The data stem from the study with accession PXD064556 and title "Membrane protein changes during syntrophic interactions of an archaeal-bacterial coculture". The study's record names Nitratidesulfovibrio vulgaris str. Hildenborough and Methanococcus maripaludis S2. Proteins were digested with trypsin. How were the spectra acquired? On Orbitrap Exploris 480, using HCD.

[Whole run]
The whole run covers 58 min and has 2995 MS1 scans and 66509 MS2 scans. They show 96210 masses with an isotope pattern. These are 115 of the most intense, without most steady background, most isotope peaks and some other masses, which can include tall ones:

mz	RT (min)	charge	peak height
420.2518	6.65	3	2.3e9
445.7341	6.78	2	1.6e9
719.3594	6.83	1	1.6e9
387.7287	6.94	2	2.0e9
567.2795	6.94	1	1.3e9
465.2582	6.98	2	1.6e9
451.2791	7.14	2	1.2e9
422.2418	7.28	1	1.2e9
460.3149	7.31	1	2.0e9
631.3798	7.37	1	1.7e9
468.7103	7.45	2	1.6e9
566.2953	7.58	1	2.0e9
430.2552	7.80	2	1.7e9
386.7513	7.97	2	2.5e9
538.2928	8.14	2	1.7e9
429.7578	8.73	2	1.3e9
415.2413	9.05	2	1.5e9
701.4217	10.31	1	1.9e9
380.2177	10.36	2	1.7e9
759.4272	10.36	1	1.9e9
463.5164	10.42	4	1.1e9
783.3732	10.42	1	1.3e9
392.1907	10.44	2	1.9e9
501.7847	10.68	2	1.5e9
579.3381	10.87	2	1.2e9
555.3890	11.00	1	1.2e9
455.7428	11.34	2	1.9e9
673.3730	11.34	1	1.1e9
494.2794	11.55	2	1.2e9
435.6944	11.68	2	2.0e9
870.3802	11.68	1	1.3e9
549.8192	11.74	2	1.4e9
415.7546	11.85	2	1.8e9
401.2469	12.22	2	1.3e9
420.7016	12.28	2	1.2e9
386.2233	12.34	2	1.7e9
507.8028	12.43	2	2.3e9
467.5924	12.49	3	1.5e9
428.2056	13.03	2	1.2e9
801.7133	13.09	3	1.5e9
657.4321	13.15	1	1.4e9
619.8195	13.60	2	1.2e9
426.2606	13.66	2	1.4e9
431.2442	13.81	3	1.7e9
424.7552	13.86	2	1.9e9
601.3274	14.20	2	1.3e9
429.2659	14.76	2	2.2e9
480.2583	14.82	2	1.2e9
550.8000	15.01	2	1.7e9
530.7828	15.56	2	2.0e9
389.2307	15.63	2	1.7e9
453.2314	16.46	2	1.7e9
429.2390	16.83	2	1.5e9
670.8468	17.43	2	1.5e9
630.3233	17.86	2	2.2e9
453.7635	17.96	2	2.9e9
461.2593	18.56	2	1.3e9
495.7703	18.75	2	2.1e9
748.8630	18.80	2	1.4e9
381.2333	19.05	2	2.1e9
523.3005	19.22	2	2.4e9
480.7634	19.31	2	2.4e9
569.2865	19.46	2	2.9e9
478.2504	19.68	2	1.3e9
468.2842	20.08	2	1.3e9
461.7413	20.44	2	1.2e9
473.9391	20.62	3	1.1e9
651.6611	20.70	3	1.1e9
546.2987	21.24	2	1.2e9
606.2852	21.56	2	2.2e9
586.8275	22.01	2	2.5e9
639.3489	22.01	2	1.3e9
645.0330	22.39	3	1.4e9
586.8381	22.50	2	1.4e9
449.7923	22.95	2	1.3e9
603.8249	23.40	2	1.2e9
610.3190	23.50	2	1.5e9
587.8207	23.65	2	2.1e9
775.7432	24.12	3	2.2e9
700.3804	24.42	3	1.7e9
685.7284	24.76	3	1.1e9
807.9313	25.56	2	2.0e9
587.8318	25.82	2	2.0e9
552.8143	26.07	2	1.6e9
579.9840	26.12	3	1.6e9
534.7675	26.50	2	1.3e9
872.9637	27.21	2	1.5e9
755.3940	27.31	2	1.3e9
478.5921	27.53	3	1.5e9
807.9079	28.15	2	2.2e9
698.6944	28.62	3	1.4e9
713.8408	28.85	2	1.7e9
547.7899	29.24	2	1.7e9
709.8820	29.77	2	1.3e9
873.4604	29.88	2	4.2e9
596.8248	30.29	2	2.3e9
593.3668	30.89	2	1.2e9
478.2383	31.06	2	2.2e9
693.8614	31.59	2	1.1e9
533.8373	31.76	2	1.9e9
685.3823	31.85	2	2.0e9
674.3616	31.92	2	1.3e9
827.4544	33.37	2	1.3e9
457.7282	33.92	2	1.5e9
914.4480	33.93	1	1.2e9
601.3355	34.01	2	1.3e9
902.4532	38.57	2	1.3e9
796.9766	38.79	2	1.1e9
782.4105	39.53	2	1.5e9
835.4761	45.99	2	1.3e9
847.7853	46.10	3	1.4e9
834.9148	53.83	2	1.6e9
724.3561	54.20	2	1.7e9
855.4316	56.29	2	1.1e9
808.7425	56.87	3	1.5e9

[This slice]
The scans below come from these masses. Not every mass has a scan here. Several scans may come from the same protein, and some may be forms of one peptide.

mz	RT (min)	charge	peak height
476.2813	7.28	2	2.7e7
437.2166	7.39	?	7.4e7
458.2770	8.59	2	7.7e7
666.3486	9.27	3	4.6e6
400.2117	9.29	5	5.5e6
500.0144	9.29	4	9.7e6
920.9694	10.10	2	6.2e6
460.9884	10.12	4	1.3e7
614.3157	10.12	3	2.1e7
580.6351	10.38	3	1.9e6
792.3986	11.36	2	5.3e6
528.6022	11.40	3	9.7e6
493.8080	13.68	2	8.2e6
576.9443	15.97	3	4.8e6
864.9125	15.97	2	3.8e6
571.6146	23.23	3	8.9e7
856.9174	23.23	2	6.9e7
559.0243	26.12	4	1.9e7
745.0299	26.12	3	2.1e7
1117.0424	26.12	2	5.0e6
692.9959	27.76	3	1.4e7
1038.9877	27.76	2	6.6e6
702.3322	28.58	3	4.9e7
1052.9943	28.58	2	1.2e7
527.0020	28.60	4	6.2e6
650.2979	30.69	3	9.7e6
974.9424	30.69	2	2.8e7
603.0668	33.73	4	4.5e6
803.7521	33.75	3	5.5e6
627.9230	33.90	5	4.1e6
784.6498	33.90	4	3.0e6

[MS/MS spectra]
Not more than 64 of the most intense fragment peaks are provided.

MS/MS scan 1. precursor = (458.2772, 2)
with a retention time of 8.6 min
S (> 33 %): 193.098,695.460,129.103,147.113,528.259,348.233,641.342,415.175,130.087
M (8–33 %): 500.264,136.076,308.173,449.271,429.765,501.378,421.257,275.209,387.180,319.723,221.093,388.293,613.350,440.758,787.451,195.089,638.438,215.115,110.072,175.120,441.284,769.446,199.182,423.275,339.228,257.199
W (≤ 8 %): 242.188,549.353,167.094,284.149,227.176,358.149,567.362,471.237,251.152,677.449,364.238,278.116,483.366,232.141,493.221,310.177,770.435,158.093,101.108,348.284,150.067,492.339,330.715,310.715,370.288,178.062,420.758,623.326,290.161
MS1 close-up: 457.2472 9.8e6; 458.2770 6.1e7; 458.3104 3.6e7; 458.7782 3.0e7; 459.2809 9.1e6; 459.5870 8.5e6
Best hit: GYGHILKK, probability 99%
Source protein: Phosphoenolpyruvate synthase (DVU_1833, Q72B07, Nitratidesulfovibrio vulgaris)
Fragment ions:
ion	m/z
a2	193.098
y6	695.460
y1-H2O	129.103
y1	147.113
b5	528.259
y6^2	348.233
b6	641.342
b4	415.175
y1-NH3	130.087
a5	500.264
immonium Y	136.076
internal GHI	308.173
precursor-H2O^2	449.271
y7^2	429.765
y4	501.378
internal GHIL	421.257
y2	275.209
a4	387.180
y5^2	319.723
b2	221.093
y3	388.293
a6	613.350
internal GH	195.089
y5	638.438
immonium H	110.072
b7	769.446
internal IL-CO	199.182
y2-H2O	257.199
internal LK	242.188
internal GH-CO	167.094
internal IL	227.176
internal YGHI	471.237
internal HI	251.152
internal HIL	364.238
b3	278.116
y4-H2O	483.366
immonium K	101.108

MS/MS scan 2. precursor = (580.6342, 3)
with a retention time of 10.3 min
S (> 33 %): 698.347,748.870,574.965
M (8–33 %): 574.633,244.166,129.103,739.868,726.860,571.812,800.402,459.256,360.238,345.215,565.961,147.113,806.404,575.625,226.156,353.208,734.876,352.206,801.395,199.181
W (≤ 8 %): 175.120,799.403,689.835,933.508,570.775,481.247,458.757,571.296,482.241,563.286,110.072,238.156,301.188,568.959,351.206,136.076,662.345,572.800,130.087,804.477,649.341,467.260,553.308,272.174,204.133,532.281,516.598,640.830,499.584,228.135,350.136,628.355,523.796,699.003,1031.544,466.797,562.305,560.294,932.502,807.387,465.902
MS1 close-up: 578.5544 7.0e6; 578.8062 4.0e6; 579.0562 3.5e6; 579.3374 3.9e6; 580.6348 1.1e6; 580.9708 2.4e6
Best hit: RLHEQLRESMDTPK, probability 90%
Source protein: Phosphoenolpyruvate synthase (DVU_1833, Q72B07, Nitratidesulfovibrio vulgaris)
Fragment ions:
ion	m/z
b11^2	698.347
b12^2	748.870
precursor-NH3^3	574.965
precursor-H2O^3	574.633
y2	244.166
y1-H2O	129.103
b12-H2O^2	739.868
y3	345.215
y1	147.113
y2-H2O	226.156
b11-NH3^2	689.835
b7-NH3^2	458.757
immonium H	110.072
y1-NH3	130.087
b3^2	204.133
b10^2	640.830

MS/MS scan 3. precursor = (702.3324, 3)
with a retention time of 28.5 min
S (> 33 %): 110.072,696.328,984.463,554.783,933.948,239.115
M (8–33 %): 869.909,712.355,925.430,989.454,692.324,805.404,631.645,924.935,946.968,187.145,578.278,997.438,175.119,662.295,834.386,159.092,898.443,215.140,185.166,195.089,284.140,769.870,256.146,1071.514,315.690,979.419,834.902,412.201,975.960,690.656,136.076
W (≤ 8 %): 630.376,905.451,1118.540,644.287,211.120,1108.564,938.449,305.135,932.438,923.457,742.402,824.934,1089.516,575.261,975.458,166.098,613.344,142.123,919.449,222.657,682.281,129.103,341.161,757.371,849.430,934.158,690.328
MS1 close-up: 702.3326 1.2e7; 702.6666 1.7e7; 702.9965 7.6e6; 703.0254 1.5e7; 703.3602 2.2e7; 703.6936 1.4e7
Best hit: HTQAEDLSDWYEGELRR, probability 99%
Source protein: Phosphoenolpyruvate synthase (DVU_1833, Q72B07, Nitratidesulfovibrio vulgaris)
Fragment ions:
ion	m/z
immonium H	110.072
precursor-H2O^3	696.328
y16^2	984.463
y8^2	554.783
y15^2	933.948
b2	239.115
y14^2	869.909
y11^2	712.355
y15-NH3^2	925.430
y15-H2O^2	924.935
b9	997.438
y1	175.119
y13^2	834.386
immonium W	159.092
y12^2	769.870
y5^2	315.690
b9-H2O	979.419
y16-NH3^2	975.960
immonium Y	136.076
y5	630.376
y7-NH3	905.451
a2	211.120
y8	1108.564
y16-H2O^2	975.458
y5-NH3	613.344
y3^2	222.657
b6	682.281

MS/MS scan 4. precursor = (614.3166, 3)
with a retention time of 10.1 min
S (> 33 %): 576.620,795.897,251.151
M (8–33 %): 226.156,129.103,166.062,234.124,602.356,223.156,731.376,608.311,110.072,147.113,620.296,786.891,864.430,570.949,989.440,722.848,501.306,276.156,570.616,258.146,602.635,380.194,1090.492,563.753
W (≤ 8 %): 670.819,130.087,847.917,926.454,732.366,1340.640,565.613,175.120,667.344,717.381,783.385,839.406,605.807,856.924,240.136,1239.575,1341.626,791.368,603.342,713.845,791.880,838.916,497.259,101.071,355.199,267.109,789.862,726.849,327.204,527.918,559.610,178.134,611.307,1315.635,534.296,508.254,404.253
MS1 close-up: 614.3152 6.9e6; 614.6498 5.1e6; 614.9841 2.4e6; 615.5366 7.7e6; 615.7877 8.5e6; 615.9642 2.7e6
Best hit: LHEQLRESMDTPKEK, probability 99%
Source protein: Phosphoenolpyruvate synthase (DVU_1833, Q72B07, Nitratidesulfovibrio vulgaris)
Fragment ions:
ion	m/z
y14^3	576.620
y13^2	795.897
b2	251.151
internal PK	226.156
y1-H2O	129.103
y5	602.356
a2	223.156
y12^2	731.376
precursor-H2O^3	608.311
immonium H	110.072
y1	147.113
b10^2	620.296
y13-H2O^2	786.891
y14^2	864.430
y4	501.306
y2	276.156
y2-H2O	258.146
b3	380.194
b11^2	670.819
y1-NH3	130.087
b14^2	847.917
b11	1340.640
y11^2	667.344
y6	717.381
b14-NH3^2	839.406
b10	1239.575
b14-H2O^2	838.916
b8^2	497.259
immonium Q	101.071
internal PKE	355.199
internal HE	267.109
internal TPK	327.204
b4	508.254
y3	404.253

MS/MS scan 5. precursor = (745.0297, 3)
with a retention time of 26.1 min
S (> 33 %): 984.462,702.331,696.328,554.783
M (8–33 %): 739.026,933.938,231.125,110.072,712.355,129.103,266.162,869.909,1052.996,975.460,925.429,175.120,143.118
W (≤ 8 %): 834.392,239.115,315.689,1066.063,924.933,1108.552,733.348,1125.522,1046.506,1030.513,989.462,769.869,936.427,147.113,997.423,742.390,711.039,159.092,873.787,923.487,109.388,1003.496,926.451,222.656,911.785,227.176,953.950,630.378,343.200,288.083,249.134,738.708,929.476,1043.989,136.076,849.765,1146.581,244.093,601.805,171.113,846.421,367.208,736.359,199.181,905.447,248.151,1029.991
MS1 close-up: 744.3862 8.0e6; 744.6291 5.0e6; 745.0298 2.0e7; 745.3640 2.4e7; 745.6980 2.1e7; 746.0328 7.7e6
Against scan 3, the neutral mass is about 128.09 Da heavier. Shared peaks include scan 3's y8, y8^2, y11^2, y12^2, y13^2, y14^2, y15^2 and y16^2. Moved by the same mass: that scan's b2 to 367.208 (b3 here), b9 to 1125.522 (b10 here).
Best hit: KHTQAEDLSDWYEGELRR, probability 99%
Source protein: Phosphoenolpyruvate synthase (DVU_1833, Q72B07, Nitratidesulfovibrio vulgaris)
Fragment ions:
ion	m/z
y16^2	984.462
y17^3	702.331
y8^2	554.783
precursor-H2O^3	739.026
y15^2	933.938
immonium H	110.072
y11^2	712.355
b2	266.162
y14^2	869.909
y17^2	1052.996
y16-H2O^2	975.460
y15-NH3^2	925.429
y1	175.120
y13^2	834.392
internal HT	239.115
y5^2	315.689
y15-H2O^2	924.933
y8	1108.552
b10	1125.522
y12^2	769.869
y6-NH3	742.390
immonium W	159.092
y3^2	222.656
b2-NH3	249.134
y17-H2O^2	1043.989
immonium Y	136.076
b3	367.208
b8-H2O	905.447
b2-H2O	248.151
b17^2	1029.991

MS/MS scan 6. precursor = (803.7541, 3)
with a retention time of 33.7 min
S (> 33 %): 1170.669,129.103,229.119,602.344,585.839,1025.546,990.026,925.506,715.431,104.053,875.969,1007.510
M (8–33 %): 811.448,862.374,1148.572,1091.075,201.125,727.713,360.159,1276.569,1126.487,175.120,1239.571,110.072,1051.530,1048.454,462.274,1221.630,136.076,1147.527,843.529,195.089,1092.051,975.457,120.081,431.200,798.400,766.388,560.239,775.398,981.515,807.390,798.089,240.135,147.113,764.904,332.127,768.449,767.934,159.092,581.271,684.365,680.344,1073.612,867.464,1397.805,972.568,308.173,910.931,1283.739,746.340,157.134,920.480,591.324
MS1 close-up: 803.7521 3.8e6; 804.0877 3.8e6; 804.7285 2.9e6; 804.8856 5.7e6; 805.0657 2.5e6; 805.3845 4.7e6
Best hit: LDMAEVESHNIPTEKLGAWLR, probability 99%
Source protein: Phosphoenolpyruvate synthase (DVU_1833, Q72B07, Nitratidesulfovibrio vulgaris)
Fragment ions:
ion	m/z
y10	1170.669
b2	229.119
y5	602.344
y10^2	585.839
y18^2	1025.546
y17^2	990.026
y16^2	925.506
y6	715.431
immonium M	104.053
y15^2	875.969
y14^2	811.448
y20^2	1148.572
y19^2	1091.075
a2	201.125
y19^3	727.713
b3	360.159
b10	1126.487
y1	175.120
b11	1239.571
immonium H	110.072
y7	843.529
b4	431.200
b5	560.239
y17-NH3^2	981.515
internal MAE	332.127
y13^2	767.934
immonium W	159.092
y9	1073.612
y15-NH3^2	867.464
y12	1397.805
y8	972.568
y11	1283.739

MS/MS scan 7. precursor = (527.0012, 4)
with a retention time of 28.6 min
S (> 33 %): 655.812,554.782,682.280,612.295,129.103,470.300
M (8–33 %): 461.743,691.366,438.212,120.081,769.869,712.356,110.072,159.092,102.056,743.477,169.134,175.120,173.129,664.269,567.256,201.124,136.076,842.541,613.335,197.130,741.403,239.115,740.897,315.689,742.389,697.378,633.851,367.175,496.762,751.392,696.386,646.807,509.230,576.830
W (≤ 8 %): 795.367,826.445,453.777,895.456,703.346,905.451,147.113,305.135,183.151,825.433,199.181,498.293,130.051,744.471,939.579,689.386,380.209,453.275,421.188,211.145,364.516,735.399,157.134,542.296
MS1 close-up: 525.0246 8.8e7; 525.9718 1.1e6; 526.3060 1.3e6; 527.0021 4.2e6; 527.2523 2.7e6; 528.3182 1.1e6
The same neutral mass as scan 3, in a different charge state and at about the same time. Recurring here: that scan's b2, b6, y1, y5^2, y8^2, y11^2 and y12^2.
Best hit: HTQAEDLSDWYEGELRR, probability 99%
Source protein: Phosphoenolpyruvate synthase (DVU_1833, Q72B07, Nitratidesulfovibrio vulgaris)
Fragment ions:
ion	m/z
y10^2	655.812
y8^2	554.782
b6	682.280
y9^2	612.295
y7^2	461.743
b4	438.212
y12^2	769.869
y11^2	712.356
immonium H	110.072
immonium W	159.092
immonium E	102.056
y1	175.120
internal LS-CO	173.129
b6-H2O	664.269
b5	567.256
internal LS	201.124
immonium Y	136.076
y6-H2O	741.403
b2	239.115
y5^2	315.689
y6-NH3	742.389
b3	367.175
y10-H2O^2	646.807
b7	795.367
y11-H2O^2	703.346
y7-NH3	905.451
y6^2	380.209
b4-NH3	421.188

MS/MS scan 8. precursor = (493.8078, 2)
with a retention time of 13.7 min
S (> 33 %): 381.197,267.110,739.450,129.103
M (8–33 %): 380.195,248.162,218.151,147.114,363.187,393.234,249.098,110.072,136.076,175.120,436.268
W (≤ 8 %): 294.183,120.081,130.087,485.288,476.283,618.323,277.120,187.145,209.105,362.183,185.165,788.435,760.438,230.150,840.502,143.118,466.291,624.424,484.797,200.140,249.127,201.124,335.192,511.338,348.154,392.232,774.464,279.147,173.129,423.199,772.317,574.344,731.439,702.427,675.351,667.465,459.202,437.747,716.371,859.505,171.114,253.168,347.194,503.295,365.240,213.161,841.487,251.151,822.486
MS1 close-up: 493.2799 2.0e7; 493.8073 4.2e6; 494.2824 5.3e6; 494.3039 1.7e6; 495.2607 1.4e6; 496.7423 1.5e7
Best hit: LRQLLDTK, probability 98%
Source protein: Phosphoenolpyruvate synthase (DVU_1833, Q72B07, Nitratidesulfovibrio vulgaris)
Fragment ions:
ion	m/z
b6	739.450
y1-H2O	129.103
y2	248.162
y1	147.114
y3	363.187
y1-NH3	130.087
precursor-NH3^2	485.288
y2-H2O	230.150
b7	840.502
b5	624.424
precursor-H2O^2	484.797
b4	511.338
b2-NH3	253.168
b7-H2O	822.486

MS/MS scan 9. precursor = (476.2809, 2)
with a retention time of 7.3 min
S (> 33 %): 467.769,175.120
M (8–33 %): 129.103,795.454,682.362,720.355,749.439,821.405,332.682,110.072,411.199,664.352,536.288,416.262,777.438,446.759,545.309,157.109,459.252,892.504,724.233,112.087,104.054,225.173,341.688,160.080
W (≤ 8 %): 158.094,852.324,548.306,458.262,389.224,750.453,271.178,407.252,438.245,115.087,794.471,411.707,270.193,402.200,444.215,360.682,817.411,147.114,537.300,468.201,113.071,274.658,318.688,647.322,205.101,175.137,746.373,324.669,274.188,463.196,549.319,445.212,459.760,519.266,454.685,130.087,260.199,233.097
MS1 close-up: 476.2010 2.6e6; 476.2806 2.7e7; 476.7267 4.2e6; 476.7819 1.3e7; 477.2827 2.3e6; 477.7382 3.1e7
Best hit: RLHEQLR, probability 99%
Source protein: Phosphoenolpyruvate synthase (DVU_1833, Q72B07, Nitratidesulfovibrio vulgaris)
Fragment ions:
ion	m/z
precursor-NH3^2	467.769
y1	175.120
y6	795.454
y5	682.362
a6	749.439
b5^2	332.682
immonium H	110.072
b5	664.352
b4	536.288
y3	416.262
b6	777.438
y4	545.309
y1-H2O	157.109
immonium R-NH3	112.087
y5^2	341.688
y1-NH3	158.094
b6^2	389.224
y2-NH3	271.178
b3	407.252
b2	270.193
b5-NH3	647.322
b4-NH3	519.266

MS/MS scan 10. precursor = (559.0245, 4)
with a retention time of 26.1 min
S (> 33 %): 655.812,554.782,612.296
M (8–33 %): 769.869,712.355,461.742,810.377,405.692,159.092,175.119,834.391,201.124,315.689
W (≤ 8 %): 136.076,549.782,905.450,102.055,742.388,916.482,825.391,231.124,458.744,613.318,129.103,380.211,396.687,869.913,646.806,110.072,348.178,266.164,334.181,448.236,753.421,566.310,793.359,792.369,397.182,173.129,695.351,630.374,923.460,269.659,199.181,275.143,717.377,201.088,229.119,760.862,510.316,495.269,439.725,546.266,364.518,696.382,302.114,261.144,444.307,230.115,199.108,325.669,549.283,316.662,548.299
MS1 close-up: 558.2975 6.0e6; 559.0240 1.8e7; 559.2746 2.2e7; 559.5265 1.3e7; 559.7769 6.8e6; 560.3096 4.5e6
Same neutral mass as scan 5, in a different charge state and at about the same time. The peaks in common include scan 5's b2, y1, y5^2, y8^2, y11^2, y12^2, y13^2 and y14^2.
Best hit: KHTQAEDLSDWYEGELRR, probability 99%
Source protein: Phosphoenolpyruvate synthase (DVU_1833, Q72B07, Nitratidesulfovibrio vulgaris)
Fragment ions:
ion	m/z
y10^2	655.812
y8^2	554.782
y9^2	612.296
y12^2	769.869
y11^2	712.355
y7^2	461.742
b7	810.377
b7^2	405.692
immonium W	159.092
y1	175.119
y13^2	834.391
internal LS	201.124
y5^2	315.689
immonium Y	136.076
b8-H2O	905.450
immonium E	102.055
y6-NH3	742.388
y13-H2O^2	825.391
y6^2	380.211
b7-H2O^2	396.687
y14^2	869.913
y10-H2O^2	646.806
immonium H	110.072
b6^2	348.178
b2	266.164
b5	566.310
b7-H2O	792.369
b7-NH3^2	397.182
internal LS-CO	173.129
b6	695.351
y5	630.374
b8	923.460
b5-NH3^2	275.143
internal AE	201.088
internal DL	229.119
y12-H2O^2	760.862
b4	495.269
y8-NH3^2	546.266
internal DW	302.114
y3	444.307
internal TQ	230.115
b5-NH3	549.283
b5-H2O	548.299

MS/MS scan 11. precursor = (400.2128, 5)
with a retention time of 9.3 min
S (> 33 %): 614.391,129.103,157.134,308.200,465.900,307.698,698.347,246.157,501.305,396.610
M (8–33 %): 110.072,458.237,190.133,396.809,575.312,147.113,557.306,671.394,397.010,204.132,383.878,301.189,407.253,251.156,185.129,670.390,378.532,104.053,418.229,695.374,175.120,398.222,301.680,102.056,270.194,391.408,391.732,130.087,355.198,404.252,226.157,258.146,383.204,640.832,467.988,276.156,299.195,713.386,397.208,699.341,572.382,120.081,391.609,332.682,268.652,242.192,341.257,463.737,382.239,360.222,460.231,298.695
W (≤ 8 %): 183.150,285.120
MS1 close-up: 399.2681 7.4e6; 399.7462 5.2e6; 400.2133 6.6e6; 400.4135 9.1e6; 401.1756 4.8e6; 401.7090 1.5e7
Against scan 4, the neutral mass is about 156.10 Da heavier. Recurring here: that scan's y1, y2, y3 and y4. Moved by the same mass, divided by the ion's charge: scan 4's b2 to 407.253 (b3 here), b8^2 to 575.312 (b9^2 here), b10^2 to 698.347 (b11^2 here).
Best hit: RLHEQLRESMDTPKEK, probability 99%
Source protein: Phosphoenolpyruvate synthase (DVU_1833, Q72B07, Nitratidesulfovibrio vulgaris)
Fragment ions:
ion	m/z
y1-H2O	129.103
b11^3	465.900
b11^2	698.347
y4	501.305
precursor-H2O^5	396.610
immonium H	110.072
precursor-NH3^5	396.809
b9^2	575.312
y1	147.113
precursor-NH3^5 M+1	397.010
b3^2	204.132
b9^3	383.878
b3	407.253
y4^2	251.156
immonium M	104.053
y5^2	301.680
immonium E	102.056
b2	270.194
y1-NH3	130.087
internal PKE	355.198
y3	404.252
y2-H2O	258.146
b10^2	640.832
y2	276.156
precursor-NH3^5 M+2	397.208
b5^2	332.682
b4^2	268.652
Likely co-fragmented peptide: KLVPDAR [z=2] - y1 175.120, y2 246.157, b3 341.257, y4 458.237, y5 557.306, y6 670.390

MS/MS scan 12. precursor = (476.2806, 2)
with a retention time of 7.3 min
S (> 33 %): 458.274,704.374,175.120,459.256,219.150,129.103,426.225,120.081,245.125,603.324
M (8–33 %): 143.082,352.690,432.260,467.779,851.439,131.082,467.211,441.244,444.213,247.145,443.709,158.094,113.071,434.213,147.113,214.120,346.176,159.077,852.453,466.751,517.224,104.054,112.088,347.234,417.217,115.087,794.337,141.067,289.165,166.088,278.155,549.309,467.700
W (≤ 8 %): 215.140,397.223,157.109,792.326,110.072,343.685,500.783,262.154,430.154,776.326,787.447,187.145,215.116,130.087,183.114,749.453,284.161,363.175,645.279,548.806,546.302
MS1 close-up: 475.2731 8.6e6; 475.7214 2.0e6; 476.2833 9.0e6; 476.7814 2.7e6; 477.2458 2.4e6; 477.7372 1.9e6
Best hit: RLHEQLR, probability 60%
Source protein: Phosphoenolpyruvate synthase (DVU_1833, Q72B07, Nitratidesulfovibrio vulgaris), if the peptide is right
Fragment ions:
ion	m/z
y1	175.120
y1-NH3	158.094
immonium R-NH3	112.088
y1-H2O	157.109
immonium H	110.072

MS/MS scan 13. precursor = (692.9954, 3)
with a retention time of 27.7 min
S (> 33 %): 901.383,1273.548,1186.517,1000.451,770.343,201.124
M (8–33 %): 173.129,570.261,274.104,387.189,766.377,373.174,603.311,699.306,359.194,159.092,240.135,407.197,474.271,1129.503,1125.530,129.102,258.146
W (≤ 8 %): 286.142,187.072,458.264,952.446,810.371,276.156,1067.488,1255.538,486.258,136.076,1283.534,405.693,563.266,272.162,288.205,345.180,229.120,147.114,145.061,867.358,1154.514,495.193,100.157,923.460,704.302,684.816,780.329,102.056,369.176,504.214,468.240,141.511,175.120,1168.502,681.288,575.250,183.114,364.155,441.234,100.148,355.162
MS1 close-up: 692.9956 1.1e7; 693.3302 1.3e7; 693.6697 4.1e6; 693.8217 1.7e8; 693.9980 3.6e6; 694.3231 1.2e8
Relative to scan 5, the neutral mass is about 156.10 Da lighter. Shared peaks include that scan's b10 and y1. Shifted by that mass: scan 5's y8 to 952.446 (y7 here).
Best hit: KHTQAEDLSDWYEGELR, probability 90%
Source protein: Phosphoenolpyruvate synthase (DVU_1833, Q72B07, Nitratidesulfovibrio vulgaris)
Fragment ions:
ion	m/z
y6	766.377
y5	603.311
immonium W	159.092
y4	474.271
b10	1125.530
y7	952.446
b7	810.371
y8	1067.488
immonium Y	136.076
b7^2	405.693
b10^2	563.266
y2	288.205
y9	1154.514
b8	923.460
immonium E	102.056
y1	175.120
Likely co-fragmented peptide: ISGEVMAEYMEK [z=2] - y1 147.114, b2 201.124, b3 258.146, y2 276.156, b4 387.189, y3 407.197, b5 486.258, y4 570.261, y5 699.306, y6 770.343, y7 901.383, y8 1000.451, y9 1129.503, y10 1186.517, y11 1273.548

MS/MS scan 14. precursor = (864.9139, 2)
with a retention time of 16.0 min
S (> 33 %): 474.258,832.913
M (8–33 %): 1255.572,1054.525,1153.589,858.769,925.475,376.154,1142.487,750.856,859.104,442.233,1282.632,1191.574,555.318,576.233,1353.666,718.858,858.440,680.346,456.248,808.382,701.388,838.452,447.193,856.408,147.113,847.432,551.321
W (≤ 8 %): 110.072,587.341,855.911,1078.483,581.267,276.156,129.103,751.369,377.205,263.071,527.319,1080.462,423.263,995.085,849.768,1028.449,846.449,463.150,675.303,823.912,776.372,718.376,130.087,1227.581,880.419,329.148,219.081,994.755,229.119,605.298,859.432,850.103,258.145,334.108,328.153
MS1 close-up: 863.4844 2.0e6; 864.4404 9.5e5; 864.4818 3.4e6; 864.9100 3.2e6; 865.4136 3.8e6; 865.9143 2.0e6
Best hit: LDM(ox)AEVESHNIPTEK, probability 99%
Source protein: Phosphoenolpyruvate synthase (DVU_1833, Q72B07, Nitratidesulfovibrio vulgaris)
Fragment ions:
ion	m/z
y4	474.258
precursor-CH4SO^2	832.913
b11	1255.572
y9	1054.525
y10	1153.589
y8	925.475
b3	376.154
b10	1142.487
y13^2	750.856
y11	1282.632
b11-CH4SO	1191.574
b5	576.233
y12	1353.666
y13-CH4SO^2	718.858
y4-H2O	456.248
y6	701.388
y7	838.452
b4	447.193
precursor-NH3^2	856.408
y1	147.113
immonium H	110.072
y5	587.341
precursor-H2O^2	855.911
b10-CH4SO	1078.483
y2	276.156
y1-H2O	129.103
y3	377.205
internal DM(ox)	263.071
b9	1028.449
internal DM(ox)AE	463.150
b6	675.303
y1-NH3	130.087
internal M(ox)A	219.081
b2	229.119
y2-H2O	258.145
internal DM(ox)A	334.108
internal PTE	328.153

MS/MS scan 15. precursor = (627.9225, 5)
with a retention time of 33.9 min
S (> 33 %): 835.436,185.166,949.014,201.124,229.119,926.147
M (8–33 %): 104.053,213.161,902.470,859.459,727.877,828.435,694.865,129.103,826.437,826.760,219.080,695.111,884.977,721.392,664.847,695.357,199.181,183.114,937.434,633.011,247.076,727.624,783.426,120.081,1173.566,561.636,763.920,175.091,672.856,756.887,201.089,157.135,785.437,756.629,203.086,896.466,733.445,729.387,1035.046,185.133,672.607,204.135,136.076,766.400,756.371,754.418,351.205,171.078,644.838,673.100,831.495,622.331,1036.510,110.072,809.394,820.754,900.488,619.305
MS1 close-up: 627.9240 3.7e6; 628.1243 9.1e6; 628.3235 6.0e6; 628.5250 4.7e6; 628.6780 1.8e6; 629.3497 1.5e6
Best hit: LDMAEVESHNIPTEKLGAWLREQHFGK, probability 99%
Source protein: Phosphoenolpyruvate synthase (DVU_1833, Q72B07, Nitratidesulfovibrio vulgaris)
Fragment ions:
ion	m/z
y16^2	949.014
a2	201.124
b2	229.119
y24^3	926.147
immonium M	104.053
y23^3	902.470
y22^3	859.459
y1-H2O	129.103
y21^3	826.437
y12^2	721.392
y11^2	664.847
y16^3	633.011
y20^3	783.426
immonium F	120.081
y13^2	785.437
y2	204.135
y19^3	754.418
y3	351.205
immonium H	110.072
y15^2	900.488

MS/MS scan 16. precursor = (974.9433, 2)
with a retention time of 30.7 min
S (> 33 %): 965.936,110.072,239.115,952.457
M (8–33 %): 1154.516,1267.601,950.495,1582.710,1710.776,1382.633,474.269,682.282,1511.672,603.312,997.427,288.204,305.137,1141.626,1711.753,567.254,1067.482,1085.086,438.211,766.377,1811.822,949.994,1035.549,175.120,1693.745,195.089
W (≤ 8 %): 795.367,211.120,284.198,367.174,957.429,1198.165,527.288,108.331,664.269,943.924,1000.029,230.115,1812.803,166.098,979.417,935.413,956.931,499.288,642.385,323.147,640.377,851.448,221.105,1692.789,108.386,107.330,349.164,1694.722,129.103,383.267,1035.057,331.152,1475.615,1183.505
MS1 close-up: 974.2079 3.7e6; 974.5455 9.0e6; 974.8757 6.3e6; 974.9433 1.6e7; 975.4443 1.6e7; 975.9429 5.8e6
Relative to scan 13, the neutral mass is about 128.09 Da lighter. Recurring here: that scan's y1, y2, y4, y5, y6, y7, y8 and y9. Shifted by that mass: scan 13's b7 to 682.282 (b6 here), b8 to 795.367 (b7 here), b10 to 997.427 (b9 here).
Best hit: HTQAEDLSDWYEGELR, probability 99%
Source protein: Phosphoenolpyruvate synthase (DVU_1833, Q72B07, Nitratidesulfovibrio vulgaris)
Fragment ions:
ion	m/z
precursor-H2O^2	965.936
immonium H	110.072
b2	239.115
y7	952.457
y9	1154.516
y10	1267.601
y13	1582.710
y14	1710.776
y11	1382.633
y4	474.269
b6	682.282
y12	1511.672
y5	603.312
b9	997.427
y2	288.204
b5	567.254
y8	1067.482
b4	438.211
y6	766.377
y15	1811.822
y1	175.120
y14-NH3	1693.745
b7	795.367
a2	211.120
b3	367.174
b6-H2O	664.269
internal TQ	230.115
b9-H2O	979.417
b2-H2O	221.105
b3-H2O	349.164
b12	1475.615
b10	1183.505

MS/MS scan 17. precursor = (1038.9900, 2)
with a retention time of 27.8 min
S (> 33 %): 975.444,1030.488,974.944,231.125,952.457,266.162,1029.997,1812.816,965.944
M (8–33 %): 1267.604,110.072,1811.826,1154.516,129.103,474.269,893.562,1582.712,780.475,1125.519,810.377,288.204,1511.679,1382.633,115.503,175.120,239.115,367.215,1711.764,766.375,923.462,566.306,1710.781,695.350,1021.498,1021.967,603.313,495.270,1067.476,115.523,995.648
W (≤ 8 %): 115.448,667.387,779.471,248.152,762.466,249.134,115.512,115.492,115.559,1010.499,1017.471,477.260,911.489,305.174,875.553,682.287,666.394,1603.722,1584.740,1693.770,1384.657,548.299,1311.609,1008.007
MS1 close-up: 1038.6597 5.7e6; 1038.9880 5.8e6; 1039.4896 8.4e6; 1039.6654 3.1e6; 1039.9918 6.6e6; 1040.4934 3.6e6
Same neutral mass as scan 13, at another charge and at about the same time. Shared peaks include scan 13's y1, y2, y4, y5, y6, y7, y8 and y9.
Best hit: KHTQAEDLSDWYEGELR, probability 99%
Source protein: Phosphoenolpyruvate synthase (DVU_1833, Q72B07, Nitratidesulfovibrio vulgaris)
Fragment ions:
ion	m/z
y16^2 M+1	975.444
precursor-NH3^2	1030.488
y16^2	974.944
y7	952.457
b2	266.162
precursor-H2O^2	1029.997
y15 M+1	1812.816
y16-H2O^2	965.944
y10	1267.604
immonium H	110.072
y15	1811.826
y9	1154.516
y4	474.269
y13	1582.712
b10	1125.519
b7	810.377
y2	288.204
y12	1511.679
y11	1382.633
y1	175.120
internal HT	239.115
b3	367.215
y6	766.375
b8	923.462
b5	566.306
y14	1710.781
b6	695.350
y5	603.313
b4	495.270
y8	1067.476
b2-H2O	248.152
b2-NH3	249.134
b9	1010.499
b4-H2O	477.260
b13	1603.722
b5-H2O	548.299
b11	1311.609

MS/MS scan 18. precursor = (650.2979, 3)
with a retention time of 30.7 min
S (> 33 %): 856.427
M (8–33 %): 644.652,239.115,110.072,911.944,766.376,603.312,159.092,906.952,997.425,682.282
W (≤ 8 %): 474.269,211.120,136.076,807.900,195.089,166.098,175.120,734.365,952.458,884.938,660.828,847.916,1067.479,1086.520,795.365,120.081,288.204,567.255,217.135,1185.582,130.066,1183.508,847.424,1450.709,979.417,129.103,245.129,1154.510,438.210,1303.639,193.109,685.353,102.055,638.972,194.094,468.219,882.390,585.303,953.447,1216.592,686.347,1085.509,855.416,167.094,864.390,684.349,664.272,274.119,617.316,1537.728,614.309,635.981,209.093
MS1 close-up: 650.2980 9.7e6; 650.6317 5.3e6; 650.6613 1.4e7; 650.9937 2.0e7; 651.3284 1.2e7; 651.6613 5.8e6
The same neutral mass as scan 16, at another charge and at about the same time. Shared peaks include that scan's y1, y2, y4, y5, y6, y7, y8 and y9.
Best hit: HTQAEDLSDWYEGELR, probability 99%
Source protein: Phosphoenolpyruvate synthase (DVU_1833, Q72B07, Nitratidesulfovibrio vulgaris)
Fragment ions:
ion	m/z
b2	239.115
immonium H	110.072
y6	766.376
y5	603.312
immonium W	159.092
b9	997.425
b6	682.282
y4	474.269
a2	211.120
immonium Y	136.076
y1	175.120
y7	952.458
y8	1067.479
b7	795.365
y2	288.204
b5	567.255
b10	1183.508
b9-H2O	979.417
y9	1154.510
b4	438.210
immonium E	102.055
y7-NH3^2	468.219
y5-H2O	585.303
b8-H2O	864.390
b6-H2O	664.272

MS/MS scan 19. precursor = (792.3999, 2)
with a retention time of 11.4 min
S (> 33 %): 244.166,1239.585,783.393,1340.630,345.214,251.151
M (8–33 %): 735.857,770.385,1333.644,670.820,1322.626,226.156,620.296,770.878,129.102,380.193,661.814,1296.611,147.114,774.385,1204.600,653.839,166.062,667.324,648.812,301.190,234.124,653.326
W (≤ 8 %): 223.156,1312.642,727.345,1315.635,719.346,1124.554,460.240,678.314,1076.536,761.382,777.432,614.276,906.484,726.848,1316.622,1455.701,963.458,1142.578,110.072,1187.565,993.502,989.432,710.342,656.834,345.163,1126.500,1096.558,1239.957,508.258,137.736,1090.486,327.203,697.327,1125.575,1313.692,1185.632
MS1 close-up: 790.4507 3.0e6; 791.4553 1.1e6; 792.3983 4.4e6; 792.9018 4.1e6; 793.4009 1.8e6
Against scan 2, the neutral mass is about 156.10 Da lighter. Shared peaks include that scan's y1, y2 and y3. Shifted by that mass, divided by the ion's charge: that scan's b11^2 to 620.296 (b10^2 here), b12^2 to 670.820 (b11^2 here).
Best hit: LHEQLRESMDTPK, probability 99%
Source protein: Phosphoenolpyruvate synthase (DVU_1833, Q72B07, Nitratidesulfovibrio vulgaris)
Fragment ions:
ion	m/z
y2	244.166
b10	1239.585
precursor-H2O^2	783.393
b11	1340.630
y3	345.214
b2	251.151
y12^2	735.857
y11	1333.644
b11^2	670.820
b11-H2O	1322.626
y2-H2O	226.156
b10^2	620.296
y1-H2O	129.102
b3	380.193
b11-H2O^2	661.814
y1	147.114
y10	1204.600
y11^2	667.324
a2	223.156
a11	1312.642
y12-NH3^2	727.345
y11-H2O	1315.635
b12^2	719.346
b9	1124.554
y4	460.240
y6	678.314
y9	1076.536
b6	777.432
b7	906.484
y12-H2O^2	726.848
y11-NH3	1316.622
y8	963.458
immonium H	110.072
y10-NH3	1187.565
b12-H2O^2	710.342
a9	1096.558
b4	508.258
y3-H2O	327.203

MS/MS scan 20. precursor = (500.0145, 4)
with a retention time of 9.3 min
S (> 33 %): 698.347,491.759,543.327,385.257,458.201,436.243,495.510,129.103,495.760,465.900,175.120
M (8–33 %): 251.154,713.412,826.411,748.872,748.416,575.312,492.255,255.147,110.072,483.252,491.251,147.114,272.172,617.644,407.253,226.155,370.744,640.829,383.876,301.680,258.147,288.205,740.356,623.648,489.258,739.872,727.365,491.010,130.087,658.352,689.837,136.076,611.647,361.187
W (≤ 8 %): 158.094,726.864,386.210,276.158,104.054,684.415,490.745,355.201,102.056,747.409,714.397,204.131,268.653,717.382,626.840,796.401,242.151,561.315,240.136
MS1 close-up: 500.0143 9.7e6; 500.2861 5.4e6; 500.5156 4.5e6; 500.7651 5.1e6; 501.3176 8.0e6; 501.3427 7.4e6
The same neutral mass as scan 11, in a different charge state and at about the same time. The peaks in common include scan 11's b9^3, b10^2, b11^2, b11^3, y1, y2, y4^2 and y5^2.
Best hit: RLHEQLRESMDTPKEK, probability 99%
Source protein: Phosphoenolpyruvate synthase (DVU_1833, Q72B07, Nitratidesulfovibrio vulgaris)
Fragment ions:
ion	m/z
b11^2	698.347
precursor-H2O^4	495.510
y1-H2O	129.103
precursor-NH3^4	495.760
b11^3	465.900
y4^2	251.154
b12^2	748.872
b9^2	575.312
immonium H	110.072
y1	147.114
b15^3	617.644
b3	407.253
b10^2	640.829
b9^3	383.876
y5^2	301.680
y2-H2O	258.147
b12-NH3^2	740.356
b12-H2O^2	739.872
y1-NH3	130.087
b11-NH3^2	689.837
y2	276.158
immonium M	104.054
internal PKE	355.201
immonium E	102.056
b3^2	204.131
b4^2	268.653
y6	717.382
y4-H2O^2	242.151

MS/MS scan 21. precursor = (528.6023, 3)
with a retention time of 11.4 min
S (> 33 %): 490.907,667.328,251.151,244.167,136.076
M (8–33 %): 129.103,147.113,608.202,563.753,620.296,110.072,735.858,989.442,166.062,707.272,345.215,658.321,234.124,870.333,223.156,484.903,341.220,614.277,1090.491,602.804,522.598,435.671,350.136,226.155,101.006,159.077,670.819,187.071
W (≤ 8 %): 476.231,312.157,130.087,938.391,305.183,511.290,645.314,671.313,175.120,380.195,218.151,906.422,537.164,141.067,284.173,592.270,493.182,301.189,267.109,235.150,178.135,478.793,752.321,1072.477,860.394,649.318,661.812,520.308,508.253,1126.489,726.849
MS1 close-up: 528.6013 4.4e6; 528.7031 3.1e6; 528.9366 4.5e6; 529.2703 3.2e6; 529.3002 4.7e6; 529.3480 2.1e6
Same neutral mass as scan 19, at another charge and at about the same time. Recurring here: scan 19's b4, b10^2, b11^2, y1, y2, y3, y11^2 and y12^2.
Best hit: LHEQLRESMDTPK, probability 99%
Source protein: Phosphoenolpyruvate synthase (DVU_1833, Q72B07, Nitratidesulfovibrio vulgaris)
Fragment ions:
ion	m/z
y12^3	490.907
y11^2	667.328
b2	251.151
y2	244.167
y1-H2O	129.103
y1	147.113
b10^2	620.296
immonium H	110.072
y12^2	735.858
y3	345.215
y11-H2O^2	658.321
a2	223.156
y10^2	602.804
precursor-H2O^3	522.598
y2-H2O	226.155
b11^2	670.819
y1-NH3	130.087
b3	380.195
b11-H2O^2	661.812
b4	508.253
y12-H2O^2	726.849

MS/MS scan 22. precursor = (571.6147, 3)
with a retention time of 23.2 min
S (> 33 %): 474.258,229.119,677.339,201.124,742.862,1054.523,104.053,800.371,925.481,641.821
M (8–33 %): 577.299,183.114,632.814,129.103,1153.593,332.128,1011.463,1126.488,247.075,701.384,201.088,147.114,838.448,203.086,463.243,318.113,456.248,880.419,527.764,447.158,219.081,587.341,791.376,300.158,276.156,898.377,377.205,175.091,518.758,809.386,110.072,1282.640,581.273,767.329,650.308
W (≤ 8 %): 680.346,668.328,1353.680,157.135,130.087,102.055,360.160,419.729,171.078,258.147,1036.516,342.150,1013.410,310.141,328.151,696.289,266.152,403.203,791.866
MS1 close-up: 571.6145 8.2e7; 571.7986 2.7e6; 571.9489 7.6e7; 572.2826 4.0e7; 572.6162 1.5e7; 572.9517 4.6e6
Compared with scan 14, the neutral mass is about 15.99 Da lighter. Recurring here: scan 14's y5, y6, y7, y8, y9, y10, y11 and y12. Shifted by that mass, divided by the ion's charge: that scan's b3 to 360.160, b10 to 1126.488, y13^2 to 742.862.
Best hit: LDMAEVESHNIPTEK, probability 99%
Source protein: Phosphoenolpyruvate synthase (DVU_1833, Q72B07, Nitratidesulfovibrio vulgaris)
Fragment ions:
ion	m/z
y4	474.258
b2	229.119
y12^2	677.339
a2	201.124
y13^2	742.862
y9	1054.523
immonium M	104.053
y14^2	800.371
y8	925.481
y11^2	641.821
y10^2	577.299
y11-H2O^2	632.814
y1-H2O	129.103
y10	1153.593
internal MAE	332.128
b10	1126.488
internal DM	247.075
y6	701.384
internal AE	201.088
y1	147.114
y7	838.448
internal MA	203.086
y8^2	463.243
internal DMA	318.113
y4-H2O	456.248
y9^2	527.764
internal DMAE	447.158
internal DM-CO	219.081
y5	587.341
y14-H2O^2	791.376
internal AEV	300.158
y2	276.156
y3	377.205
internal MA-CO	175.091
y9-H2O^2	518.758
immonium H	110.072
y11	1282.640
y12-H2O^2	668.328
y12	1353.680
y1-NH3	130.087
immonium E	102.055
b3	360.160
y7^2	419.729
y2-H2O	258.147
y9-H2O	1036.516
b3-H2O	342.150
internal PTE-H2O	310.141
internal PTE	328.151
y14-NH3^2	791.866

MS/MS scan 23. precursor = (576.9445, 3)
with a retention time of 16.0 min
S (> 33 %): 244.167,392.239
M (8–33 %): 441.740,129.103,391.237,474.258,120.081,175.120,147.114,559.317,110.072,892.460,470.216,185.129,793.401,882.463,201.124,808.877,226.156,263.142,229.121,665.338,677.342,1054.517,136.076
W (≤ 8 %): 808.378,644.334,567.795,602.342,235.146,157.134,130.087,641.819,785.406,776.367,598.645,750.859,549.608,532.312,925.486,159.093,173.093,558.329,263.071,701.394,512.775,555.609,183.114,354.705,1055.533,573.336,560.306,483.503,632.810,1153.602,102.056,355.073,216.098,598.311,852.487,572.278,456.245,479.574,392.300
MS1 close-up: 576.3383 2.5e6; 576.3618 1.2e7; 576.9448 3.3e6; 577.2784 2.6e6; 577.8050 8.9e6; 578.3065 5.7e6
The same neutral mass as scan 14, at another charge and at about the same time. The peaks in common include that scan's b2, y1, y4, y6, y8, y9, y10 and y13^2.
Best hit: LDM(ox)AEVESHNIPTEK, probability 99%
Source protein: Phosphoenolpyruvate synthase (DVU_1833, Q72B07, Nitratidesulfovibrio vulgaris)
Fragment ions:
ion	m/z
y1-H2O	129.103
y4	474.258
y1	147.114
immonium H	110.072
a2	201.124
y14^2 M+1	808.877
b2	229.121
y12^2	677.342
y9	1054.517
y14^2	808.378
y1-NH3	130.087
y11^2	641.819
y13^2	750.859
y8	925.486
y6	701.394
y11-H2O^2	632.810
y10	1153.602
immonium E	102.056
y4-H2O	456.245

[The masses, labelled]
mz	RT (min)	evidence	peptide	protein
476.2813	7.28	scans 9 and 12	RLHEQLR	Phosphoenolpyruvate synthase (Q72B07)
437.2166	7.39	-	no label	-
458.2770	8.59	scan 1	GYGHILKK	Phosphoenolpyruvate synthase (Q72B07)
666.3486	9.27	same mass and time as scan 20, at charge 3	RLHEQLRESMDTPKEK	Phosphoenolpyruvate synthase (Q72B07)
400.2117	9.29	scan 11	RLHEQLRESMDTPKEK	Phosphoenolpyruvate synthase (Q72B07)
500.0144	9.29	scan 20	RLHEQLRESMDTPKEK	Phosphoenolpyruvate synthase (Q72B07)
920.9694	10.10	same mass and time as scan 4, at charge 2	LHEQLRESMDTPKEK	Phosphoenolpyruvate synthase (Q72B07)
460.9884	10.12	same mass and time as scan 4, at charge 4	LHEQLRESMDTPKEK	Phosphoenolpyruvate synthase (Q72B07)
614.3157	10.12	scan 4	LHEQLRESMDTPKEK	Phosphoenolpyruvate synthase (Q72B07)
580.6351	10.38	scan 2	RLHEQLRESMDTPK	Phosphoenolpyruvate synthase (Q72B07)
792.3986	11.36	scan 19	LHEQLRESMDTPK	Phosphoenolpyruvate synthase (Q72B07)
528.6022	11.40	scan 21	LHEQLRESMDTPK	Phosphoenolpyruvate synthase (Q72B07)
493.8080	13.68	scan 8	LRQLLDTK	Phosphoenolpyruvate synthase (Q72B07)
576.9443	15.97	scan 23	LDM(ox)AEVESHNIPTEK	Phosphoenolpyruvate synthase (Q72B07)
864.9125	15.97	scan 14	LDM(ox)AEVESHNIPTEK	Phosphoenolpyruvate synthase (Q72B07)
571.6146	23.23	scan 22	LDMAEVESHNIPTEK	Phosphoenolpyruvate synthase (Q72B07)
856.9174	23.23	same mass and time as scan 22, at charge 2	LDMAEVESHNIPTEK	Phosphoenolpyruvate synthase (Q72B07)
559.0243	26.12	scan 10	KHTQAEDLSDWYEGELRR	Phosphoenolpyruvate synthase (Q72B07)
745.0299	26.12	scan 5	KHTQAEDLSDWYEGELRR	Phosphoenolpyruvate synthase (Q72B07)
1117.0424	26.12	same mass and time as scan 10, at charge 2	KHTQAEDLSDWYEGELRR	Phosphoenolpyruvate synthase (Q72B07)
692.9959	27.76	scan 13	KHTQAEDLSDWYEGELR	Phosphoenolpyruvate synthase (Q72B07)
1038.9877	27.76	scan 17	KHTQAEDLSDWYEGELR	Phosphoenolpyruvate synthase (Q72B07)
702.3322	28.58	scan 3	HTQAEDLSDWYEGELRR	Phosphoenolpyruvate synthase (Q72B07)
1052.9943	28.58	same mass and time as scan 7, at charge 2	HTQAEDLSDWYEGELRR	Phosphoenolpyruvate synthase (Q72B07)
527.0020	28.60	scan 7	HTQAEDLSDWYEGELRR	Phosphoenolpyruvate synthase (Q72B07)
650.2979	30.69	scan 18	HTQAEDLSDWYEGELR	Phosphoenolpyruvate synthase (Q72B07)
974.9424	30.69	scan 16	HTQAEDLSDWYEGELR	Phosphoenolpyruvate synthase (Q72B07)
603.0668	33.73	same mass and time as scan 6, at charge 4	LDMAEVESHNIPTEKLGAWLR	Phosphoenolpyruvate synthase (Q72B07)
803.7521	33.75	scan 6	LDMAEVESHNIPTEKLGAWLR	Phosphoenolpyruvate synthase (Q72B07)
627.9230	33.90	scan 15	LDMAEVESHNIPTEKLGAWLREQHFGK	Phosphoenolpyruvate synthase (Q72B07)
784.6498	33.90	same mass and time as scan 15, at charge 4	LDMAEVESHNIPTEKLGAWLREQHFGK	Phosphoenolpyruvate synthase (Q72B07)

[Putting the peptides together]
- Scans 1, 2, 3, 4, 5, 6, 7, 8, 9, 10, 11, 13, 14, 15, 16, 17, 18, 19, 20, 21, 22 and 23: 14 peptides of Phosphoenolpyruvate synthase (DVU_1833, Q72B07, Nitratidesulfovibrio vulgaris). These scans cover residues 1062-1136 of its 1191 residues. Scan 12 may belong here too.